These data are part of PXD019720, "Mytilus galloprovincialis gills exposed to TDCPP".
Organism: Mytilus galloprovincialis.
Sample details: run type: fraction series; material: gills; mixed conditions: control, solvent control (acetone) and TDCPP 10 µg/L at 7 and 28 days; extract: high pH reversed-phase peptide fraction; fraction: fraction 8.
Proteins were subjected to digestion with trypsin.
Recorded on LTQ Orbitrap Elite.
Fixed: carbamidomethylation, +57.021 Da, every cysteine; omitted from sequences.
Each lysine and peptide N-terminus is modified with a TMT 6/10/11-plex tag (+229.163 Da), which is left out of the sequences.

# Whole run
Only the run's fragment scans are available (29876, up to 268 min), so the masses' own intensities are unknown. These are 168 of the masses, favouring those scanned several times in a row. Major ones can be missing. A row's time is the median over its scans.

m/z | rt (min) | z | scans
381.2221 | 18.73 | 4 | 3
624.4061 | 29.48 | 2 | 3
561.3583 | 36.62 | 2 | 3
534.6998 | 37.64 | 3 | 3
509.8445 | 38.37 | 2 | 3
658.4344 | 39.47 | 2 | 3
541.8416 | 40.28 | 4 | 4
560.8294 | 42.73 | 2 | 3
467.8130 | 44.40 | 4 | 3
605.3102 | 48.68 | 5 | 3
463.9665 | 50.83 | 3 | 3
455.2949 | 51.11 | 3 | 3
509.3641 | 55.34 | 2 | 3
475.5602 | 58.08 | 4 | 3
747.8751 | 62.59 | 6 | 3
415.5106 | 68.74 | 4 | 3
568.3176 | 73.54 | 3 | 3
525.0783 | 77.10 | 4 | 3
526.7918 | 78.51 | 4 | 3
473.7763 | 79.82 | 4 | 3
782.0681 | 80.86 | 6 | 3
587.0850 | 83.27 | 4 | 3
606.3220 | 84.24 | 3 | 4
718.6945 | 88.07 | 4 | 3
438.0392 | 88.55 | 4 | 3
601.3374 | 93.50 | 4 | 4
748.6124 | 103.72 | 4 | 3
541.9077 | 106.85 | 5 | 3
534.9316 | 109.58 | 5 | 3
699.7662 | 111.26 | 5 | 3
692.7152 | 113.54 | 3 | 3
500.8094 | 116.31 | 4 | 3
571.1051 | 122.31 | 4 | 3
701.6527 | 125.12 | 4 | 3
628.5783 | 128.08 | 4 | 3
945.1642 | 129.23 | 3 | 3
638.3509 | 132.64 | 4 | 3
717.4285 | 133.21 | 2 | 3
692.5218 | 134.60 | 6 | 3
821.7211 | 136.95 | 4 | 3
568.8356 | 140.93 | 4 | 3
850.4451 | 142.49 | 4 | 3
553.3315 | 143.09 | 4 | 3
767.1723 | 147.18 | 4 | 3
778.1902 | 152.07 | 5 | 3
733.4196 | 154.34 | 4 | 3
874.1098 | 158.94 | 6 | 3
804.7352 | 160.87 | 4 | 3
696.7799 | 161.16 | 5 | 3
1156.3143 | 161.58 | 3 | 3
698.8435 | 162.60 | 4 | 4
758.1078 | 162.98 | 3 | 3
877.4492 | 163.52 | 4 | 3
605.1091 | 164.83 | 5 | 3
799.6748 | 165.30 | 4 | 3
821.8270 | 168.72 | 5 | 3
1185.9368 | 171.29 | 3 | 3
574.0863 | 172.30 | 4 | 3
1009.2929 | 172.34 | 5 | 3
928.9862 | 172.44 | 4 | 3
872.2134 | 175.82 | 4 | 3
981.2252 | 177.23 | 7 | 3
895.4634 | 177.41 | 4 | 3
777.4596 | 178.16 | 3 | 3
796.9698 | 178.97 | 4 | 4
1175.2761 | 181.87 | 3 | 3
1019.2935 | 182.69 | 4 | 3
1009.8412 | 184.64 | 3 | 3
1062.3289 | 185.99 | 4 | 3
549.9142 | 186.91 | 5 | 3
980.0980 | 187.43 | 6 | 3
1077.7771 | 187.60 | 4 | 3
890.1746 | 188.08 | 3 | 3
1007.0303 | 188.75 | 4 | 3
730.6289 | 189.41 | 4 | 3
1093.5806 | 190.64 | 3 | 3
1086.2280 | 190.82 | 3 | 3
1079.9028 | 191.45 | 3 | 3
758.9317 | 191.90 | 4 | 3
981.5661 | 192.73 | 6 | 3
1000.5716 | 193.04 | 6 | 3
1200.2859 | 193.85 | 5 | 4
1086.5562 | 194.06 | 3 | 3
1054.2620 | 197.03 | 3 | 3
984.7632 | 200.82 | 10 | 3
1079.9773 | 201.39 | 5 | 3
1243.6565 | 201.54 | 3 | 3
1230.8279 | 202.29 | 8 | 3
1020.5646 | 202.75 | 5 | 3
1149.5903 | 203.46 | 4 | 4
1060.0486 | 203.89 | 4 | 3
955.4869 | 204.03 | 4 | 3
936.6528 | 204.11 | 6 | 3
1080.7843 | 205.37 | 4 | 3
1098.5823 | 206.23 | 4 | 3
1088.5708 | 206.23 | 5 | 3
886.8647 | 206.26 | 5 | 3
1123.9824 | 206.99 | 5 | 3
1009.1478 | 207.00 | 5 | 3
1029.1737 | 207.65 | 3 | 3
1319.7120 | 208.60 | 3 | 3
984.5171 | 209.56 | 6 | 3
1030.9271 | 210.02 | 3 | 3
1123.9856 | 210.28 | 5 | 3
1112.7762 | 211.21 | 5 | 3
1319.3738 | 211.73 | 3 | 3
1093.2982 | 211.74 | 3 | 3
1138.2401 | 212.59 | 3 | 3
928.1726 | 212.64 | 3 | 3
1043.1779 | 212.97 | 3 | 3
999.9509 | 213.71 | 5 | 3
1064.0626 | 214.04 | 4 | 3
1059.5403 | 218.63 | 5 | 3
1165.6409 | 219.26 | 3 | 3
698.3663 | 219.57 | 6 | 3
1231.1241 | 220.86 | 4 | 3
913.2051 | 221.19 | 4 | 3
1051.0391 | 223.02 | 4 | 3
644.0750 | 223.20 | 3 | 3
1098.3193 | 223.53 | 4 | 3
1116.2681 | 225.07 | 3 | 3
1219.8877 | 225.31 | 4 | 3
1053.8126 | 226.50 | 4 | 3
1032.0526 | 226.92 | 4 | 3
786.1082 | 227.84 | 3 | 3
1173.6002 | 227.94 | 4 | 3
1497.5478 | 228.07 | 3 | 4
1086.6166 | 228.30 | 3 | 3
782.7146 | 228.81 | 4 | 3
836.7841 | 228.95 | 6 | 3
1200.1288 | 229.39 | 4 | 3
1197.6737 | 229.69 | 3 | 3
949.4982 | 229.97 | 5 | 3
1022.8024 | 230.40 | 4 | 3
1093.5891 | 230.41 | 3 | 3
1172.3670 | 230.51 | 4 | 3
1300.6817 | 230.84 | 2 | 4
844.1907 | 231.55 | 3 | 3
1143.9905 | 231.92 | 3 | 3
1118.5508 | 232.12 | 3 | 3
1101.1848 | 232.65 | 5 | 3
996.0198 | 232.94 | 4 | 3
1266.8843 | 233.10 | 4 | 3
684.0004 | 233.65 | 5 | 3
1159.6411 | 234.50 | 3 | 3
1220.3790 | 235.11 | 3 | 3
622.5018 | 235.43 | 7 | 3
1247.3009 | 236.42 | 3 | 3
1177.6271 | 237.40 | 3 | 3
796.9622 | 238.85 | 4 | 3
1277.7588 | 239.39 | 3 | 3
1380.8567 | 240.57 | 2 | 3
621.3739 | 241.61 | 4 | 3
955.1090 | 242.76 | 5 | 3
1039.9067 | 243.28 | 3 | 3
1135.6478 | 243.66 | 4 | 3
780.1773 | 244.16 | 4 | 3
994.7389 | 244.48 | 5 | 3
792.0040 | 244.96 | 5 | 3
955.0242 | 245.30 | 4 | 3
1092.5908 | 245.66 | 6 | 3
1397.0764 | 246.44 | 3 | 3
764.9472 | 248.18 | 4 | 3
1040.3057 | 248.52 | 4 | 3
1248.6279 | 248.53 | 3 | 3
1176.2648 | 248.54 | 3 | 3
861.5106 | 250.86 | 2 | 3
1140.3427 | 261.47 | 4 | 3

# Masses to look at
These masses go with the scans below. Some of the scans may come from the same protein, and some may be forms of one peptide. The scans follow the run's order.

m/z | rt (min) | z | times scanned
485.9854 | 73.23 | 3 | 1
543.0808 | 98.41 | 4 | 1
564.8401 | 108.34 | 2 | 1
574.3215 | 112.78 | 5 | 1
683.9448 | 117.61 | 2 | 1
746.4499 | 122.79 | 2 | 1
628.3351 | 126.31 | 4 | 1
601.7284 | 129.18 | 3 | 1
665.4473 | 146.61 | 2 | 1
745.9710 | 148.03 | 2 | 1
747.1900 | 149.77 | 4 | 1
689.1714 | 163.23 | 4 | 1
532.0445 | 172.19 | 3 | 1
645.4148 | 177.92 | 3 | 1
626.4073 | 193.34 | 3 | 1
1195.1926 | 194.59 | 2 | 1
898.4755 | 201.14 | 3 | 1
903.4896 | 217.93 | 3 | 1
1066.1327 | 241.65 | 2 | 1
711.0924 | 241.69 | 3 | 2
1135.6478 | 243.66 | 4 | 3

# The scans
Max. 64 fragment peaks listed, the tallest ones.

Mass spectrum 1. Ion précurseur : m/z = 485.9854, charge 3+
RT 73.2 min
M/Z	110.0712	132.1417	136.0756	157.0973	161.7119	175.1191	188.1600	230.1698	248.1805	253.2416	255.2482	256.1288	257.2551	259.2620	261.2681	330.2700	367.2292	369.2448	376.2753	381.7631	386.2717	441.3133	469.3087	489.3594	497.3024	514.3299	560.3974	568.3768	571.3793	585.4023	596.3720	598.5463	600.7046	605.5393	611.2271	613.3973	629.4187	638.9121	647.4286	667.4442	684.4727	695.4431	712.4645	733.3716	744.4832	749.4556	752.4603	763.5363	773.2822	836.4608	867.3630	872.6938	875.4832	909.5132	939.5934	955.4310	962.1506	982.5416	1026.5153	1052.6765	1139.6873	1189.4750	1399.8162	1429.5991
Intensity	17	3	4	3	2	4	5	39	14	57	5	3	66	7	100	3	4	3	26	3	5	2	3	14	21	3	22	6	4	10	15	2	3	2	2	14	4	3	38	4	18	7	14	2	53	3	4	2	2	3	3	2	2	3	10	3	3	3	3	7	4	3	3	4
Annotated peaks:
ion	m/z
y5	744.4832
cleaved tag	230.1698
y4	647.4286
y1	376.2753
y3	560.3974
b2-NH3	497.3024
a4	684.4727
b3-NH3	596.3720
b4	712.4645
y2	489.3594
b3	613.3973
a3	585.4023
b4-NH3	695.4431
b1	386.2717
y4-H2O	629.4187
b2	514.3299
PSA internal	256.1288
Peptide: RQVVPSALK
Reliability: 0.99
From: Large ribosomal subunit protein uL13 (MGAL_10B071448, A0A8B6G7J5)

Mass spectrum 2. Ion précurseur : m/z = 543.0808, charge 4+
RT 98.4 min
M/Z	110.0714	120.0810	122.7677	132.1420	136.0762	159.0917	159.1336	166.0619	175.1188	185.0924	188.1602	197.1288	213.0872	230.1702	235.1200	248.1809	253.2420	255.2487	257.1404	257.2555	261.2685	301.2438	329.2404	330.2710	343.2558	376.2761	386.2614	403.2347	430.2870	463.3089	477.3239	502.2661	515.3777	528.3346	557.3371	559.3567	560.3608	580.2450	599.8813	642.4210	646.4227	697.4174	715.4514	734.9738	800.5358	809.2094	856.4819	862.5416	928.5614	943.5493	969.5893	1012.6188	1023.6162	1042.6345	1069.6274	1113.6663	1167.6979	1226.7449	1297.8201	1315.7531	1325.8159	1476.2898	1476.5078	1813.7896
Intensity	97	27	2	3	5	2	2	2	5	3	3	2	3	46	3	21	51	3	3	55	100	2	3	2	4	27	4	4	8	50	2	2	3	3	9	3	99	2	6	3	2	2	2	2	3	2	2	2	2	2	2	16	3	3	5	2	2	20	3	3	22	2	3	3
Annotated peaks:
ion	m/z
y3	560.3608
imm H	110.0714
y2	463.3089
cleaved tag	230.1702
y1	376.2761
imm F	120.0810
b8	1325.8159
b7	1226.7449
b5	1012.6188
b6++	557.3371
a8	1297.8201
PD internal	213.0872
b1	329.2404
b3	800.5358
PS internal	185.0924
HP internal	235.1200
y6	943.5493
b6	1113.6663
a1	301.2438
y4	697.4174
Peptide: VNKPDTIVFHPSK
Reliability: 0.99
From: Uncharacterized protein (MGAL_10B014376, A0A8B6HNV5)

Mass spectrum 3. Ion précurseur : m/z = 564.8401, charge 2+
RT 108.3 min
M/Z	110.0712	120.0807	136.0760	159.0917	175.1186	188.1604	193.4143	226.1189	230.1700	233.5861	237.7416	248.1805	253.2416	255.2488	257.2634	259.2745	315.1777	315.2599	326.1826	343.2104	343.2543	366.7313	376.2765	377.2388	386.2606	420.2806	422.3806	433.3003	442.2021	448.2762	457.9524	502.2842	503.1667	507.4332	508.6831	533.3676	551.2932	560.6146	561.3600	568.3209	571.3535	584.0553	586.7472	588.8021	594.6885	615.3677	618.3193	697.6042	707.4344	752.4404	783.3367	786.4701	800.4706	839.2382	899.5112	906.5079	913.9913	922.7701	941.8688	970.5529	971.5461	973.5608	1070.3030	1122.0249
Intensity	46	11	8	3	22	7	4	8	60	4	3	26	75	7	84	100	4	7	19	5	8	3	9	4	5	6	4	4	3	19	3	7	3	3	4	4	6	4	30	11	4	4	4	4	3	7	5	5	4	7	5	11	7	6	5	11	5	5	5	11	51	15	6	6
Annotated peaks:
ion	m/z
cleaved tag	230.1700
b3	561.3600
y1	175.1186
b2	448.2762
y3-NH3	326.1826
imm F	120.0807
y5	568.3209
b5	786.4701
y7	752.4404
a2	420.2806
y5-NH3	551.2932
y3	343.2104
b1	377.2388
a3	533.3676
Peptide: FAIPQPAR
Reliability: 0.95
From: Microsomal glutathione S-transferase 1 (MGAL_10B030727, A0A8B6GIY6)

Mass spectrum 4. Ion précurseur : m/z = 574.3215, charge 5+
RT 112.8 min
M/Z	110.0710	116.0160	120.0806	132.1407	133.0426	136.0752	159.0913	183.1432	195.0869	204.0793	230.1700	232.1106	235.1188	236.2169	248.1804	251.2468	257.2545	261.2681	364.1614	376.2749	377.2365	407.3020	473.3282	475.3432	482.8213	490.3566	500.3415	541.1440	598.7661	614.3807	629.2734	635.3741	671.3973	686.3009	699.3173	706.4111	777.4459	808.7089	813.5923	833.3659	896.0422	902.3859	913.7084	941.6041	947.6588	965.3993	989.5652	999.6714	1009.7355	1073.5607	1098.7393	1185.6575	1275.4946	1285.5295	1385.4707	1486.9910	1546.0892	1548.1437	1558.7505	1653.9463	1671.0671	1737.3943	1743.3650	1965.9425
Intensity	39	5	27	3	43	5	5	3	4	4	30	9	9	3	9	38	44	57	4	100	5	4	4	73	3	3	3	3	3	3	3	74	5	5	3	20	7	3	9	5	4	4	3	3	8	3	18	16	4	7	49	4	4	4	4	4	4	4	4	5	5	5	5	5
Annotated peaks:
ion	m/z
y1	376.2749
y3	635.3741
y2	475.3432
b5	1098.7393
imm C(cam)	133.0426
imm H	110.0710
cleaved tag	230.1700
imm F	120.0806
y4	706.4111
b4	999.6714
PH internal	235.1188
b3	813.5923
y5	777.4459
PHEQHG internal	686.3009
imm W	159.0913
HG internal	195.0869
PHE internal	364.1614
b3++	407.3020
b4++	500.3415
PHEQH internal	629.2734
Peptide: KLIWVPHEQHGFCAACVK
Reliability: 0.90
From: Myosin heavy chain (MGAL_10B091605, A0A8B6F4D6)

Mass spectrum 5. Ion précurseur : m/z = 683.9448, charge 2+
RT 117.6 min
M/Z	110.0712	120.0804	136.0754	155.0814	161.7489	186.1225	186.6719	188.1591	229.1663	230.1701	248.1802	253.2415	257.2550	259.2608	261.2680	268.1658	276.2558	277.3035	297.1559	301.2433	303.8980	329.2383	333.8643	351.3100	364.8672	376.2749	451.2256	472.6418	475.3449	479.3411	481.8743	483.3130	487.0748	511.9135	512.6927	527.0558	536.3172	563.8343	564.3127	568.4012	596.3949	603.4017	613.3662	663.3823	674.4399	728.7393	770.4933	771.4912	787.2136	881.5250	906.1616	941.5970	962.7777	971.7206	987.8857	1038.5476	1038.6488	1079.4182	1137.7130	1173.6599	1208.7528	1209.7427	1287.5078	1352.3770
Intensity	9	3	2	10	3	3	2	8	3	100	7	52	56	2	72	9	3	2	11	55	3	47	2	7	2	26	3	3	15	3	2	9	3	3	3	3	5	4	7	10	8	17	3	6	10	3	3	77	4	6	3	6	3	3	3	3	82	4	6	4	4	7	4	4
Annotated peaks:
ion	m/z
cleaved tag	230.1701
y8	1038.6488
y5	771.4912
a1	301.2433
b1	329.2383
y1	376.2749
y3	603.4017
y2	475.3449
PAQ internal	297.1559
PG internal	155.0814
a4	568.4012
y4	674.4399
PGL internal	268.1658
b3	483.3130
b4	596.3949
PGLPAQ internal	564.3127
y7	941.5970
Peptide: VPGLPAQVK
Reliability: 0.99
From: Arachidonate 5-lipoxygenase (MGAL_10B062342, A0A8B6CA31)

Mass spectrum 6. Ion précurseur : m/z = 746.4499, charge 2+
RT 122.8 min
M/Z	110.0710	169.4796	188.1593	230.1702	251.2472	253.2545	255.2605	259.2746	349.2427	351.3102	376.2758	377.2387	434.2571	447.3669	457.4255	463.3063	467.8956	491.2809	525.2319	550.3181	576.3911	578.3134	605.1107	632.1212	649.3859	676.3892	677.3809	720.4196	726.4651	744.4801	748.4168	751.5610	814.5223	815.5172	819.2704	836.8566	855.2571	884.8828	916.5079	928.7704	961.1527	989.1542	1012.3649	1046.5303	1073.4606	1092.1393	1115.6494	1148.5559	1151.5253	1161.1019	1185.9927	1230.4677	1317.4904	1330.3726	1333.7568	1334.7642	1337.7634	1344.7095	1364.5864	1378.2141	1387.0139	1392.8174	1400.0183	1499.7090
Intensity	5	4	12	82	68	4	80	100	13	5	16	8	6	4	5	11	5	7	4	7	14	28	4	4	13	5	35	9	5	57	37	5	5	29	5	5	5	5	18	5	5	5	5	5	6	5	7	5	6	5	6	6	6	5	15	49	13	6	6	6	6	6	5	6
Annotated peaks:
ion	m/z
cleaved tag	230.1702
y5	744.4801
b6	748.4168
b5	677.3809
y6	815.5172
b4	578.3134
b8	916.5079
y1	376.2758
y3	576.3911
a5	649.3859
a1	349.2427
y2	463.3063
a6	720.4196
b1	377.2387
a4	550.3181
b3	491.2809
b2	434.2571
y5-H2O	726.4651
Peptide: FGGSVAPALSK
Reliability: 0.99
From: SAP domain-containing ribonucleoprotein (MGAL_10B071149, A0A8B6HJ30)

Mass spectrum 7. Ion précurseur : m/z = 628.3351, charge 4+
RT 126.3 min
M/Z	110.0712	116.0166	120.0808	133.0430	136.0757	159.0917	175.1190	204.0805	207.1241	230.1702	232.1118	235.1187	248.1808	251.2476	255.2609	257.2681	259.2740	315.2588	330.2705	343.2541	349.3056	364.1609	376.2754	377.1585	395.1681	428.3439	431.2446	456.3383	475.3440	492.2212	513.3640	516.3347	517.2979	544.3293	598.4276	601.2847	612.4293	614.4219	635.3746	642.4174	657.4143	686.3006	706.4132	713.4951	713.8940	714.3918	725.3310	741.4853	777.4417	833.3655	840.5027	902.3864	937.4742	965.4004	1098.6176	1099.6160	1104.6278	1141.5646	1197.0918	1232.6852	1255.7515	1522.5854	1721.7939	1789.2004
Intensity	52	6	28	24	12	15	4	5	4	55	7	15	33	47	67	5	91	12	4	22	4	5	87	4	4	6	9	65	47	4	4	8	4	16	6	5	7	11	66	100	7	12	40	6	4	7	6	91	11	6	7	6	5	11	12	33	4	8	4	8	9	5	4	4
Against scan 4, this peptide measures about 357.26 Da lighter. Recurring here: that scan's y1, y2, y3, y4 and y5. Moved by the same mass: that scan's b3 to 456.3383 (b2 here), b4 to 642.4174 (b3 here), b5 to 741.4853 (b4 here).
Annotated peaks:
ion	m/z
b3	642.4174
b4	741.4853
y1	376.2754
y3	635.3746
b2	456.3383
cleaved tag	230.1702
imm H	110.0712
y2	475.3440
y4	706.4132
imm F	120.0808
imm C(cam)	133.0430
b1	343.2541
imm W	159.0917
PH internal	235.1187
a1	315.2588
PHEQHG internal	686.3006
a3	614.4219
y5	777.4417
y8	1141.5646
a2	428.3439
a4	713.4951
y6	937.4742
PHE internal	364.1609
HEQ internal	395.1681
PH-CO internal	207.1241
PHEQ internal	492.2212
b10++	713.8940
HEQ-H2O internal	377.1585
Peptide: LIWVPHEQHGFCAACVK
Reliability: 0.99
From: Myosin heavy chain (MGAL_10B091605, A0A8B6F4D6)

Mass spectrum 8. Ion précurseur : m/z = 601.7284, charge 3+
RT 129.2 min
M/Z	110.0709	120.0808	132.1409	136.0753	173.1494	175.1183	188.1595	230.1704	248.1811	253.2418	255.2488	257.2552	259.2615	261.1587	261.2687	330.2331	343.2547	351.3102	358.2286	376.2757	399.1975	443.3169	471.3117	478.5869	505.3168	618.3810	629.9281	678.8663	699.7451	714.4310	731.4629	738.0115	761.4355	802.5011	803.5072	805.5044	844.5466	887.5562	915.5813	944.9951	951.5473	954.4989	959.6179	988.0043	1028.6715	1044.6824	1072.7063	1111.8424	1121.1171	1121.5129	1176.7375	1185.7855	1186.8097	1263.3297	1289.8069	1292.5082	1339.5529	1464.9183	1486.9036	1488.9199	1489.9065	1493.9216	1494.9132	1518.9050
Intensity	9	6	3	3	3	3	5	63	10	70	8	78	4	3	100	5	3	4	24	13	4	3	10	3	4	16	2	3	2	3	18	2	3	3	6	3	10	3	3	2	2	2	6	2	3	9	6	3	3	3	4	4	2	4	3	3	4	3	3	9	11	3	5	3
Annotated peaks:
ion	m/z
cleaved tag	230.1704
b1	358.2286
b4	731.4629
b3	618.3810
y1	376.2757
b5	844.5466
b2	471.3117
imm F	120.0808
y5	1072.7063
y4	959.6179
a1	330.2331
y2	505.3168
y6	1185.7855
a2	443.3169
b4-NH3	714.4310
Peptide: QIFLIKPEK
Reliability: 0.99
From: Phosphoribosylaminoimidazolecarboxamide formyltransferase / IMP cyclohydrolase (MGAL_10B016026, A0A8B6E7X0)

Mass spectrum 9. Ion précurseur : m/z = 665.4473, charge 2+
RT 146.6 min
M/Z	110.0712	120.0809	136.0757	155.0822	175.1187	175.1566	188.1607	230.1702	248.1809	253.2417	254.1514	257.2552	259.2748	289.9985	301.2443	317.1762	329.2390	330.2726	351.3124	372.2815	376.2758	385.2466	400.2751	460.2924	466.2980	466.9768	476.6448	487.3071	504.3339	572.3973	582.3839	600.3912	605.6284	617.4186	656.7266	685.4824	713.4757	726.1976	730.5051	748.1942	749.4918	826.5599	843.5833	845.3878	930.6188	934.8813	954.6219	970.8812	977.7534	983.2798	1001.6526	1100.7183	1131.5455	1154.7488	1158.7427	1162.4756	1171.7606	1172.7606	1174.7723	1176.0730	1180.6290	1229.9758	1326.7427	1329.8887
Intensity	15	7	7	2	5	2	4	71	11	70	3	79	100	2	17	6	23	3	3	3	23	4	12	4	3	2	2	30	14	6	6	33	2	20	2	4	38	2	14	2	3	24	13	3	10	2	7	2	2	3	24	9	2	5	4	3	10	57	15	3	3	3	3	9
Annotated peaks:
ion	m/z
cleaved tag	230.1702
b5	713.4757
b4	600.3912
b3	487.3071
b6	826.5599
y7	1001.6526
y1	376.2758
b1	329.2390
y3	617.4186
a1	301.2443
y2	504.3339
y4	730.5051
y5	843.5833
b2	400.2751
y6	930.6188
prec	1329.8887
b7	954.6219
a4	572.3973
b4-H2O	582.3839
a5	685.4824
ASLL internal	385.2466
a2	372.2815
Peptide: VASLLLQK
Reliability: 0.99
From: Ankyrin (MGAL_10B052103, A0A8B6H9A3)

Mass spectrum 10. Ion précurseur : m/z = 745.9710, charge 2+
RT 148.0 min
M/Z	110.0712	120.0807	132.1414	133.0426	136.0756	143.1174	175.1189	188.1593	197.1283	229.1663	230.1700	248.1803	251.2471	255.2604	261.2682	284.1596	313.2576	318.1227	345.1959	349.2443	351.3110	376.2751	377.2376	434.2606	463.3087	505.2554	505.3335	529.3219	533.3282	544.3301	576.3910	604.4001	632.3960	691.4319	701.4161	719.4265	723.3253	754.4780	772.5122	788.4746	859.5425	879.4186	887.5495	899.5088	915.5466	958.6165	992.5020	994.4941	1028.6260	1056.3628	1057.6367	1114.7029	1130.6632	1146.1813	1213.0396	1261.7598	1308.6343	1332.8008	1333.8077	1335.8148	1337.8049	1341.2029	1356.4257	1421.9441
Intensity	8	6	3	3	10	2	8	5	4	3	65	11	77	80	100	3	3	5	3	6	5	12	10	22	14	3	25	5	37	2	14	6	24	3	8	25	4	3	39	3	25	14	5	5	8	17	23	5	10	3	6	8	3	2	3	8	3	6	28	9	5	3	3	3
Annotated peaks:
ion	m/z
cleaved tag	230.1700
y5	772.5122
b3	533.3282
y6	859.5425
b5	719.4265
a3	505.3335
b4	632.3960
b2	434.2606
y7	958.6165
y3	576.3910
y2	463.3087
y1	376.2751
b1	377.2376
b8	1028.6260
b5-H2O	701.4161
y9	1114.7029
b7	915.5466
imm F	120.0807
a1	349.2443
a4	604.4001
a7	887.5495
a5	691.4319
VSP internal	284.1596
Peptide: FGVVSPVLSK
Reliability: 0.99
From: SAP domain-containing ribonucleoprotein (MGAL_10B071149, A0A8B6HJ30)

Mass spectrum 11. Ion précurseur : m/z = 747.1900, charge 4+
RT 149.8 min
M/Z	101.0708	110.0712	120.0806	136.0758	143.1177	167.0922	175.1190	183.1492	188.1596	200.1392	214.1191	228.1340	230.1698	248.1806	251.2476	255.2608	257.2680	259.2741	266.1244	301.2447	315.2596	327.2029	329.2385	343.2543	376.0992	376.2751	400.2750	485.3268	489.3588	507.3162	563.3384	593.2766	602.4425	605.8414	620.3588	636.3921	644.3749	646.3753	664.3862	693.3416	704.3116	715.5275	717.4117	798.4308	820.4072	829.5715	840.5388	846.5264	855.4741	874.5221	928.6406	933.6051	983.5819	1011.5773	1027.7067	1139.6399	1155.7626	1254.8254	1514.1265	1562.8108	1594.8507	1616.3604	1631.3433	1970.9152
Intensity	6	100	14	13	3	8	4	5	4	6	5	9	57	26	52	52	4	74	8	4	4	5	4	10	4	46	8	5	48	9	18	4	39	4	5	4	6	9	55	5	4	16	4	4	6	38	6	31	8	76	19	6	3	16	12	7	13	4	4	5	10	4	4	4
Annotated peaks:
ion	m/z
imm H	110.0712
b6	874.5221
cleaved tag	230.1698
b4	664.3862
y2	489.3588
y1	376.2751
y3	602.4425
y5	829.5715
a6	846.5264
y6	928.6406
b3	563.3384
b7	1011.5773
y4	715.5275
imm Y	136.0758
y8	1155.7626
y7	1027.7067
b13	1594.8507
b1	343.2543
VQ internal	228.1340
b4-H2O	646.3753
HQ internal	266.1244
b2	400.2750
b8	1139.6399
VQ-CO internal	200.1392
imm Q	101.0708
VQV internal	327.2029
VN internal	214.1191
y9	1254.8254
a1	315.2596
b9++	605.8414
a4	636.3921
a7	983.5819
Peptide: LGYTPLHQAAQQGHVQVVNLLLK
Reliability: 0.99
From: Ankyrin (MGAL_10B052103, A0A8B6H9A3)

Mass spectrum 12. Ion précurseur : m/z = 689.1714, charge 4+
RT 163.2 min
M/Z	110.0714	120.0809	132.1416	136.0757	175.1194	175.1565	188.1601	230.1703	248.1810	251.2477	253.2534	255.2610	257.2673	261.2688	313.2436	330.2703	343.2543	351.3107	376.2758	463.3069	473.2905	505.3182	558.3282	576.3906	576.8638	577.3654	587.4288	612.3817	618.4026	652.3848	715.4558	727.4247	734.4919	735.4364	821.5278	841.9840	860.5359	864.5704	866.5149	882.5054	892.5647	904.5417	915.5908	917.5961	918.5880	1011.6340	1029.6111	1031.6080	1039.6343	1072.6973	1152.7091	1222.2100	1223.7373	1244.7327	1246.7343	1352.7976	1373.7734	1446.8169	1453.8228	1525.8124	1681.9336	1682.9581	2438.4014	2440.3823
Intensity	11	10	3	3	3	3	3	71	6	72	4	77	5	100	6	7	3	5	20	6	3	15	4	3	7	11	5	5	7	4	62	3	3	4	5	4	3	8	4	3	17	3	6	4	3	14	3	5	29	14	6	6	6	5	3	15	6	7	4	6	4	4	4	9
Annotated peaks:
ion	m/z
cleaved tag	230.1703
y4	715.4558
b5	1039.6343
y1	376.2758
b4	892.5647
y2	505.3182
b8	1352.7976
a5	1011.6340
imm F	120.0809
a4	864.5704
b6++	576.8638
y3	618.4026
b6	1152.7091
b3	821.5278
b1	587.4288
b7++	612.3817
b9++	727.4247
b2	734.4919
Peptide: KFSAFLAETLDKPIEK
Reliability: 0.99
From: D-dopachrome decarboxylase (A0A410GSX6)

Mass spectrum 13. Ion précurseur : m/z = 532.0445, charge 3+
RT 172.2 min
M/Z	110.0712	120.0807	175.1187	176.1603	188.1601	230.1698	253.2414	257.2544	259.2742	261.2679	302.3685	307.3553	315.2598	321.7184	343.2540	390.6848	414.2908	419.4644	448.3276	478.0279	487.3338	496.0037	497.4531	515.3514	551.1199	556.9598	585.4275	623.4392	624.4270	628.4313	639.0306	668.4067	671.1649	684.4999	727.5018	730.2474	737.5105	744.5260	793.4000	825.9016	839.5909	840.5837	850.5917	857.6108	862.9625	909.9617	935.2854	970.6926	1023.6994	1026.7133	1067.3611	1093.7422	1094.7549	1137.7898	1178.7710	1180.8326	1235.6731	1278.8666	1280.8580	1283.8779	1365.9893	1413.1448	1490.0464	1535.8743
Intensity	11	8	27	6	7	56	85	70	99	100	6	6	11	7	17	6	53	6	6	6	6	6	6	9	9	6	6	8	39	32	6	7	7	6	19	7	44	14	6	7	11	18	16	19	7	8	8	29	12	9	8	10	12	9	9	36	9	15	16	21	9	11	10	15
Annotated peaks:
ion	m/z
cleaved tag	230.1698
b2	414.2908
b5	737.5105
b4	624.4270
y8	1180.8326
y3-NH3	628.4313
y6	970.6926
y1	175.1187
y4-NH3	727.5018
y5	857.6108
y5-NH3	840.5837
b1	343.2540
b6	850.5917
y4	744.5260
a1	315.2598
y2-NH3	515.3514
Peptide: LAPILLVLKR
Reliability: 0.99
From: UDP-glucose:glycoprotein glucosyltransferase (MGAL_10B055210, A0A8B6CDP2)

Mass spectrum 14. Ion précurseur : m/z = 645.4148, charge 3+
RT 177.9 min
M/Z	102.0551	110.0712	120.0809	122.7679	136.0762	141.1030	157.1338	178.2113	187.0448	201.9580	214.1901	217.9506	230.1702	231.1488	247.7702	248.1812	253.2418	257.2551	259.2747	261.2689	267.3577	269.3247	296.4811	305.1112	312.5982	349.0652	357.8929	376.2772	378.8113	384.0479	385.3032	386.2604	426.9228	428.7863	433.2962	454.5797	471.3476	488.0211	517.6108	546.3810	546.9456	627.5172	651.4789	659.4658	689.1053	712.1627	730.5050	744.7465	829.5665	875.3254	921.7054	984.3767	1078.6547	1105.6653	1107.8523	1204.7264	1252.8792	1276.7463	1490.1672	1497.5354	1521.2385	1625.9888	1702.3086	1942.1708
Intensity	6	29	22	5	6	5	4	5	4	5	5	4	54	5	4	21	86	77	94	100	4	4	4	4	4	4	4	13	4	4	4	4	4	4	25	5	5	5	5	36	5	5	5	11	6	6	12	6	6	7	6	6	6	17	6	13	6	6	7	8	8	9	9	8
Annotated peaks:
ion	m/z
cleaved tag	230.1702
y3	546.3810
y2	433.2962
imm F	120.0809
b5	1105.6653
b6	1204.7264
y1	376.2772
y5	730.5050
y4	659.4658
imm E	102.0551
b3	829.5665
Peptide: KLEEFVAILGK
Reliability: 0.99
From: Inosine triphosphate pyrophosphatase (MGAL_10B078439, A0A8B6HH69)

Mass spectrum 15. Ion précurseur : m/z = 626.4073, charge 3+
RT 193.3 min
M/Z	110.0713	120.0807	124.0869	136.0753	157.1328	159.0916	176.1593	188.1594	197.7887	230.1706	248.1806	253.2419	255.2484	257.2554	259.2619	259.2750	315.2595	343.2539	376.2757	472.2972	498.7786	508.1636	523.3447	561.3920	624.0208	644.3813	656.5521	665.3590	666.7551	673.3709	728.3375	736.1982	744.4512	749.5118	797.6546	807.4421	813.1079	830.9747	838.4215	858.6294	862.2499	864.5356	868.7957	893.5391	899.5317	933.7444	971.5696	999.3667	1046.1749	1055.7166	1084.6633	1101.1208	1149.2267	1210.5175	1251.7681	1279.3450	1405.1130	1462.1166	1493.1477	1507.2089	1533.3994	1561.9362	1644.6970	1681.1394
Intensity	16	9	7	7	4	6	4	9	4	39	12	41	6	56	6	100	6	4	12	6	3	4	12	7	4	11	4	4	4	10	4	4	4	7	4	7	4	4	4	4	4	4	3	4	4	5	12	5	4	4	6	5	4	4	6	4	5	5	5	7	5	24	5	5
Annotated peaks:
ion	m/z
cleaved tag	230.1706
y1	376.2757
y2	523.3447
imm F	120.0807
y4	749.5118
b2	472.2972
a1	315.2595
y5	864.5356
b1	343.2539
Peptide: LEALKDIIFK
Reliability: 0.80
From: RNA helicase (MGAL_10B000515, A0A8B6E1R9), if the peptide is right

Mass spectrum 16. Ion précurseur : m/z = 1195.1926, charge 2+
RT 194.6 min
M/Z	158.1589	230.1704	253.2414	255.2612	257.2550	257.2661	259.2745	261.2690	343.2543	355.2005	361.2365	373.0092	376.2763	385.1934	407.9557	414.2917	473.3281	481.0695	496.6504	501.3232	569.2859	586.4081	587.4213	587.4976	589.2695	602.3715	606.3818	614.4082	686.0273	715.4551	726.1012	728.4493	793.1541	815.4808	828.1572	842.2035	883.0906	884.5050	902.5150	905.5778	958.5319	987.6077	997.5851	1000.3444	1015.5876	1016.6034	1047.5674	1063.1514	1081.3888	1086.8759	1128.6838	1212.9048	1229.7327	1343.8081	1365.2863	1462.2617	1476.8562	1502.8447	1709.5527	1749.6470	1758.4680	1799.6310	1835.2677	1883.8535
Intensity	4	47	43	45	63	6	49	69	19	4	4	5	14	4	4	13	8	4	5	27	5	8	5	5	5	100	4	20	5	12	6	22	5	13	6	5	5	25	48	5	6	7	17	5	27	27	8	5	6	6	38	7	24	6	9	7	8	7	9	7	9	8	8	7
Annotated peaks:
ion	m/z
y3	602.3715
b7	902.5150
cleaved tag	230.1704
b9	1128.6838
b3	501.3232
b7-H2O	884.5050
b10	1229.7327
b5	728.4493
b4	614.4082
b1	343.2543
b8-H2O	997.5851
y1	376.2763
b6	815.4808
b2	414.2917
y4	715.4551
a3	473.3281
y7	1047.5674
b12	1502.8447
Peptide: LASLNSSLITLCTAIPEK
Reliability: 0.99
From: Arachidonate 5-lipoxygenase (MGAL_10B062342, A0A8B6CA31)

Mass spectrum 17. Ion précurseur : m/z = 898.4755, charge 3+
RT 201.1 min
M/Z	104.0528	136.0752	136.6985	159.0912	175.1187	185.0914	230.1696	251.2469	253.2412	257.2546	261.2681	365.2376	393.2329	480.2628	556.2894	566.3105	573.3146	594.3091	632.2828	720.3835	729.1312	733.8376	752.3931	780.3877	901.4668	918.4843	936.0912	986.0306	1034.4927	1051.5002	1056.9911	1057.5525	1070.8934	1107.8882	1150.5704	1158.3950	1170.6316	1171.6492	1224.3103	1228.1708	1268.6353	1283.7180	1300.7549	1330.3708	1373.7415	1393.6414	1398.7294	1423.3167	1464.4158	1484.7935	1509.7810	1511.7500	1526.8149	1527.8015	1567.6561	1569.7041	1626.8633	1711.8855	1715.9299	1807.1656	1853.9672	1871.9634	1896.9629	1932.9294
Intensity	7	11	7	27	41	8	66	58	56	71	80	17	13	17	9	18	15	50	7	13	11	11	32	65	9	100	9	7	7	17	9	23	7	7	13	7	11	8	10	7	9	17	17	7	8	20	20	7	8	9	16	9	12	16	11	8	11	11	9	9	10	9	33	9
Annotated peaks:
ion	m/z
y8	918.4843
cleaved tag	230.1696
b4	780.3877
b3	594.3091
y1	175.1187
a4	752.3931
imm W	159.0912
y9-NH3	1057.5525
b10	1393.6414
a3	566.3105
b2	480.2628
y11	1300.7549
y11-NH3	1283.7180
a1	365.2376
b7	1051.5002
y5	573.3146
y6	720.3835
b1	393.2329
b8	1150.5704
y13-NH3	1526.8149
imm Y	136.0752
y10-NH3	1170.6316
y5-NH3	556.2894
y8-NH3	901.4668
PS internal	185.0914
imm M	104.0528
Peptide: YSNWPSSVQDLLRPTFPGMLR
Reliability: 0.99
From: UDP-glucose:glycoprotein glucosyltransferase (MGAL_10B055210, A0A8B6CDP2)

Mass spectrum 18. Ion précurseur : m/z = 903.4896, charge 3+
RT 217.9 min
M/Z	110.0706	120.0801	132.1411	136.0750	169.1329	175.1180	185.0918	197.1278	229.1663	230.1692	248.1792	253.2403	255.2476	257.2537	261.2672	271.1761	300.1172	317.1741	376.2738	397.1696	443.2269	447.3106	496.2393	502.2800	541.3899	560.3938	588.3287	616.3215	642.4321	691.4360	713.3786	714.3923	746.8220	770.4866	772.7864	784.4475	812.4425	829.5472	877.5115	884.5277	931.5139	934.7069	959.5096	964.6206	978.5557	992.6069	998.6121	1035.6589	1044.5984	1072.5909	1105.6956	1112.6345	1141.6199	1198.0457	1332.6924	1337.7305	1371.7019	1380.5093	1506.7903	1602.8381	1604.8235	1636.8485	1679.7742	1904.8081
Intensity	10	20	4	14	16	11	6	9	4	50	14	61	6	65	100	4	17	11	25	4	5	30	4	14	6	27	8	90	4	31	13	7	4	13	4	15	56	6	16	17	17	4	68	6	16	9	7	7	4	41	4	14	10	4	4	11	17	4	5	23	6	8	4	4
Annotated peaks:
ion	m/z
b4	616.3215
b7	959.5096
b6	812.4425
cleaved tag	230.1692
b8	1072.5909
y4	691.4360
y2	447.3106
y3	560.3938
y1	376.2738
imm F	120.0801
PSD internal	300.1172
a7	931.5139
b11	1371.7019
y6	978.5557
y5	877.5115
PV-CO internal	169.1329
a6	784.4475
imm Y	136.0750
b3	502.2800
b5	713.3786
y9	1337.7305
y7	1141.6199
PV internal	197.1278
a4	588.3287
y12	1636.8485
PS internal	185.0918
PSDP internal	397.1696
PSDPV internal	496.2393
a8	1044.5984
Peptide: GTNNPVFLPSDPVYTWMLAK
Reliability: 0.99
From: Arachidonate 5-lipoxygenase (MGAL_10B062342, A0A8B6CA31)

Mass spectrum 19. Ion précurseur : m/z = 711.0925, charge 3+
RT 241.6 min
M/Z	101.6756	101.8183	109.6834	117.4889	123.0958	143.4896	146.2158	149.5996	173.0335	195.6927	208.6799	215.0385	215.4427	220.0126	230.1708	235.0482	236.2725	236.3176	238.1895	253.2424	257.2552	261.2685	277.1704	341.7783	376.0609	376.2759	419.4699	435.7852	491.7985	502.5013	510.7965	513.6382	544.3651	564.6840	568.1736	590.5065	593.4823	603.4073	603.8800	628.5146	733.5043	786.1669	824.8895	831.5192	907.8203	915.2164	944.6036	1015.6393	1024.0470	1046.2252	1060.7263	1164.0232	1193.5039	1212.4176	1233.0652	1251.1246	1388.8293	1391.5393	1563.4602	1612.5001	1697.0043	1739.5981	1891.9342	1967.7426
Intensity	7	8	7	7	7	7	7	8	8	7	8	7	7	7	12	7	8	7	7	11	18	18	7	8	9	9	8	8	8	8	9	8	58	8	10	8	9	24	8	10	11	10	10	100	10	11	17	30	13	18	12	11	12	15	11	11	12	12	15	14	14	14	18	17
Annotated peaks:
ion	m/z
b5	831.5192
y3	544.3651
b7	1015.6393
b3	603.4073
b6	944.6036
cleaved tag	230.1708
y1	376.2759
Peptide: LFIIDLAILEGCPAK
Reliability: 0.60
Alternative assignments: LFIIDLALLEGCPAK - 0.25
These differ only by I and L, which have the same mass.
From: Arachidonate 5-lipoxygenase (MGAL_10B062342, A0A8B6CA31)

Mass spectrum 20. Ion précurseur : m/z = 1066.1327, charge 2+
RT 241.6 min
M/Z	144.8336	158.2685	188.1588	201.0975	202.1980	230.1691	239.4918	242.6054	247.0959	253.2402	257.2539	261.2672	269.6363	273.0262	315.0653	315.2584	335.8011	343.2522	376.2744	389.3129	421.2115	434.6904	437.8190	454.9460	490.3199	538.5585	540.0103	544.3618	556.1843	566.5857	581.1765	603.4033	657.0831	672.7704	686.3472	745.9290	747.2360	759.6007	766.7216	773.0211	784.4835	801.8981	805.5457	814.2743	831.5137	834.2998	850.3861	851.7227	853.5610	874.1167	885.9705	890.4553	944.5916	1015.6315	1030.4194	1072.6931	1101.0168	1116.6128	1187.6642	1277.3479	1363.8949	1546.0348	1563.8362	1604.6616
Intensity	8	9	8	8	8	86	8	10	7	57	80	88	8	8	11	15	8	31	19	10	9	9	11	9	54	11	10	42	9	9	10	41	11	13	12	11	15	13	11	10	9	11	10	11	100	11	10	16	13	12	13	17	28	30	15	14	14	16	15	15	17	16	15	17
Annotated peaks:
ion	m/z
b5	831.5137
cleaved tag	230.1691
b2	490.3199
y3	544.3618
b3	603.4033
b1	343.2522
b7	1015.6315
b6	944.5916
y1	376.2744
y6	890.4553
y8	1116.6128
y9	1187.6642
a1	315.2584
Peptide: LFIIDLAILEGCPAK
Reliability: 0.70
Alternative assignments: LFIIDLALLEGCPAK - 0.30
These differ only by I and L, which have the same mass.
From: Arachidonate 5-lipoxygenase (MGAL_10B062342, A0A8B6CA31)

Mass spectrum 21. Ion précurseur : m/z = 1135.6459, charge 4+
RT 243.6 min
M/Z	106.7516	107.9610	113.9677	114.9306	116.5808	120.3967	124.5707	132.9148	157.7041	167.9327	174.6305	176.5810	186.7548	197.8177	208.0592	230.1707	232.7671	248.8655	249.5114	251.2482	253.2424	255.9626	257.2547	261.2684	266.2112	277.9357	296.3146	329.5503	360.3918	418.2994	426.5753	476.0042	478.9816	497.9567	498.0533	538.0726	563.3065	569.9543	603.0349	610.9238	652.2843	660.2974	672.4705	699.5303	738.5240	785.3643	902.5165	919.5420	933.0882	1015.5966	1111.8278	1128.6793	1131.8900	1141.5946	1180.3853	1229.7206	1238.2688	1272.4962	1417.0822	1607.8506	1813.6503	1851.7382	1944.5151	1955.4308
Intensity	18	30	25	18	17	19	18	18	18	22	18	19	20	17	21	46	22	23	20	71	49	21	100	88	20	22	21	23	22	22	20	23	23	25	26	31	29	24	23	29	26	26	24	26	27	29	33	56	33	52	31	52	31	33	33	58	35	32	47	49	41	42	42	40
Against scan 16, this peptide measures about 2150.18 Da heavier. Recurring here: scan 16's b7, b9 and b10.
Annotated peaks:
ion	m/z
b10	1229.7206
y6	919.5420
b8	1015.5966
b9	1128.6793
cleaved tag	230.1707
b7	902.5165
Peptide: LASLNSSLITLCTAIPEKFGVTEEMVKPFLEGK
Reliability: 0.60
From: Arachidonate 5-lipoxygenase (MGAL_10B062342, A0A8B6CA31), if the peptide is right

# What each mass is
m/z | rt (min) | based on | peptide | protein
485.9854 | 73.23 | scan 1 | RQVVPSALK | Large ribosomal subunit protein uL13 (A0A8B6G7J5)
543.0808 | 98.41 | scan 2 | VNKPDTIVFHPSK | Uncharacterized protein (A0A8B6HNV5)
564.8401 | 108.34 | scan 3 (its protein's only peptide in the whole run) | FAIPQPAR | Microsomal glutathione S-transferase 1 (A0A8B6GIY6) (rests on one peptide)
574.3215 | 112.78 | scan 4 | KLIWVPHEQHGFCAACVK | Myosin heavy chain (A0A8B6F4D6)
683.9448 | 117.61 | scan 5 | VPGLPAQVK | Arachidonate 5-lipoxygenase (A0A8B6CA31)
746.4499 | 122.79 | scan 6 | FGGSVAPALSK | SAP domain-containing ribonucleoprotein (A0A8B6HJ30)
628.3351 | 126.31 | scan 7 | LIWVPHEQHGFCAACVK | Myosin heavy chain (A0A8B6F4D6)
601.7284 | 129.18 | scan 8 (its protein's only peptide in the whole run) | QIFLIKPEK | Phosphoribosylaminoimidazolecarboxamide formyltransferase / IMP cyclohydrolase (A0A8B6E7X0) (rests on one peptide)
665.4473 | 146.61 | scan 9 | VASLLLQK | Ankyrin (A0A8B6H9A3)
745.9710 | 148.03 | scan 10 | FGVVSPVLSK | SAP domain-containing ribonucleoprotein (A0A8B6HJ30)
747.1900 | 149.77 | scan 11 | LGYTPLHQAAQQGHVQVVNLLLK | Ankyrin (A0A8B6H9A3)
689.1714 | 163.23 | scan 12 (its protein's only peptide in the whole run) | KFSAFLAETLDKPIEK | D-dopachrome decarboxylase (A0A410GSX6) (rests on one peptide)
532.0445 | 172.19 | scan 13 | LAPILLVLKR | UDP-glucose:glycoprotein glucosyltransferase (A0A8B6CDP2)
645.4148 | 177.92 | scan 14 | KLEEFVAILGK | Inosine triphosphate pyrophosphatase (A0A8B6HH69)
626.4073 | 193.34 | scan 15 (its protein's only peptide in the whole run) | LEALKDIIFK (uncertain) | RNA helicase (A0A8B6E1R9), if the peptide is right (rests on one peptide)
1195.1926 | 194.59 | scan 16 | LASLNSSLITLCTAIPEK | Arachidonate 5-lipoxygenase (A0A8B6CA31)
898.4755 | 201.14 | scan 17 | YSNWPSSVQDLLRPTFPGMLR | UDP-glucose:glycoprotein glucosyltransferase (A0A8B6CDP2)
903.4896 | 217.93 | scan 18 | GTNNPVFLPSDPVYTWMLAK | Arachidonate 5-lipoxygenase (A0A8B6CA31)
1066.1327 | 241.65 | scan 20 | LFIIDLAILEGCPAK (I or L uncertain) | Arachidonate 5-lipoxygenase (A0A8B6CA31)
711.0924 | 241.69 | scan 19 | LFIIDLAILEGCPAK (I or L uncertain) | Arachidonate 5-lipoxygenase (A0A8B6CA31)
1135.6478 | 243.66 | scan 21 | LASLNSSLITLCTAIPEKFGVTEEMVKPFLEGK (uncertain) | Arachidonate 5-lipoxygenase (A0A8B6CA31), if the peptide is right

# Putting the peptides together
- Scans 4 and 7: 2 peptides of Myosin heavy chain (MGAL_10B091605, A0A8B6F4D6). These scans cover residues 37-54 of its 216 residues.
- Scans 5, 16, 18, 19 and 20: 4 peptides of Arachidonate 5-lipoxygenase (MGAL_10B062342, A0A8B6CA31). These scans cover residues 147-155, 227-244, 270-284 and 317-336 of its 355 residues. Scan 21 may belong here too.
- Scans 6 and 10: 2 peptides of SAP domain-containing ribonucleoprotein (MGAL_10B071149, A0A8B6HJ30). These scans cover residues 169-178 and 192-202 of its 242 residues.
- Scans 9 and 11: 2 peptides of Ankyrin (MGAL_10B052103, A0A8B6H9A3). These scans cover residues 536-543 and 718-740 of its 1193 residues.
- Scans 13 and 17: 2 peptides of UDP-glucose:glycoprotein glucosyltransferase (MGAL_10B055210, A0A8B6CDP2). These scans cover residues 454-474 and 976-985 of its 1527 residues.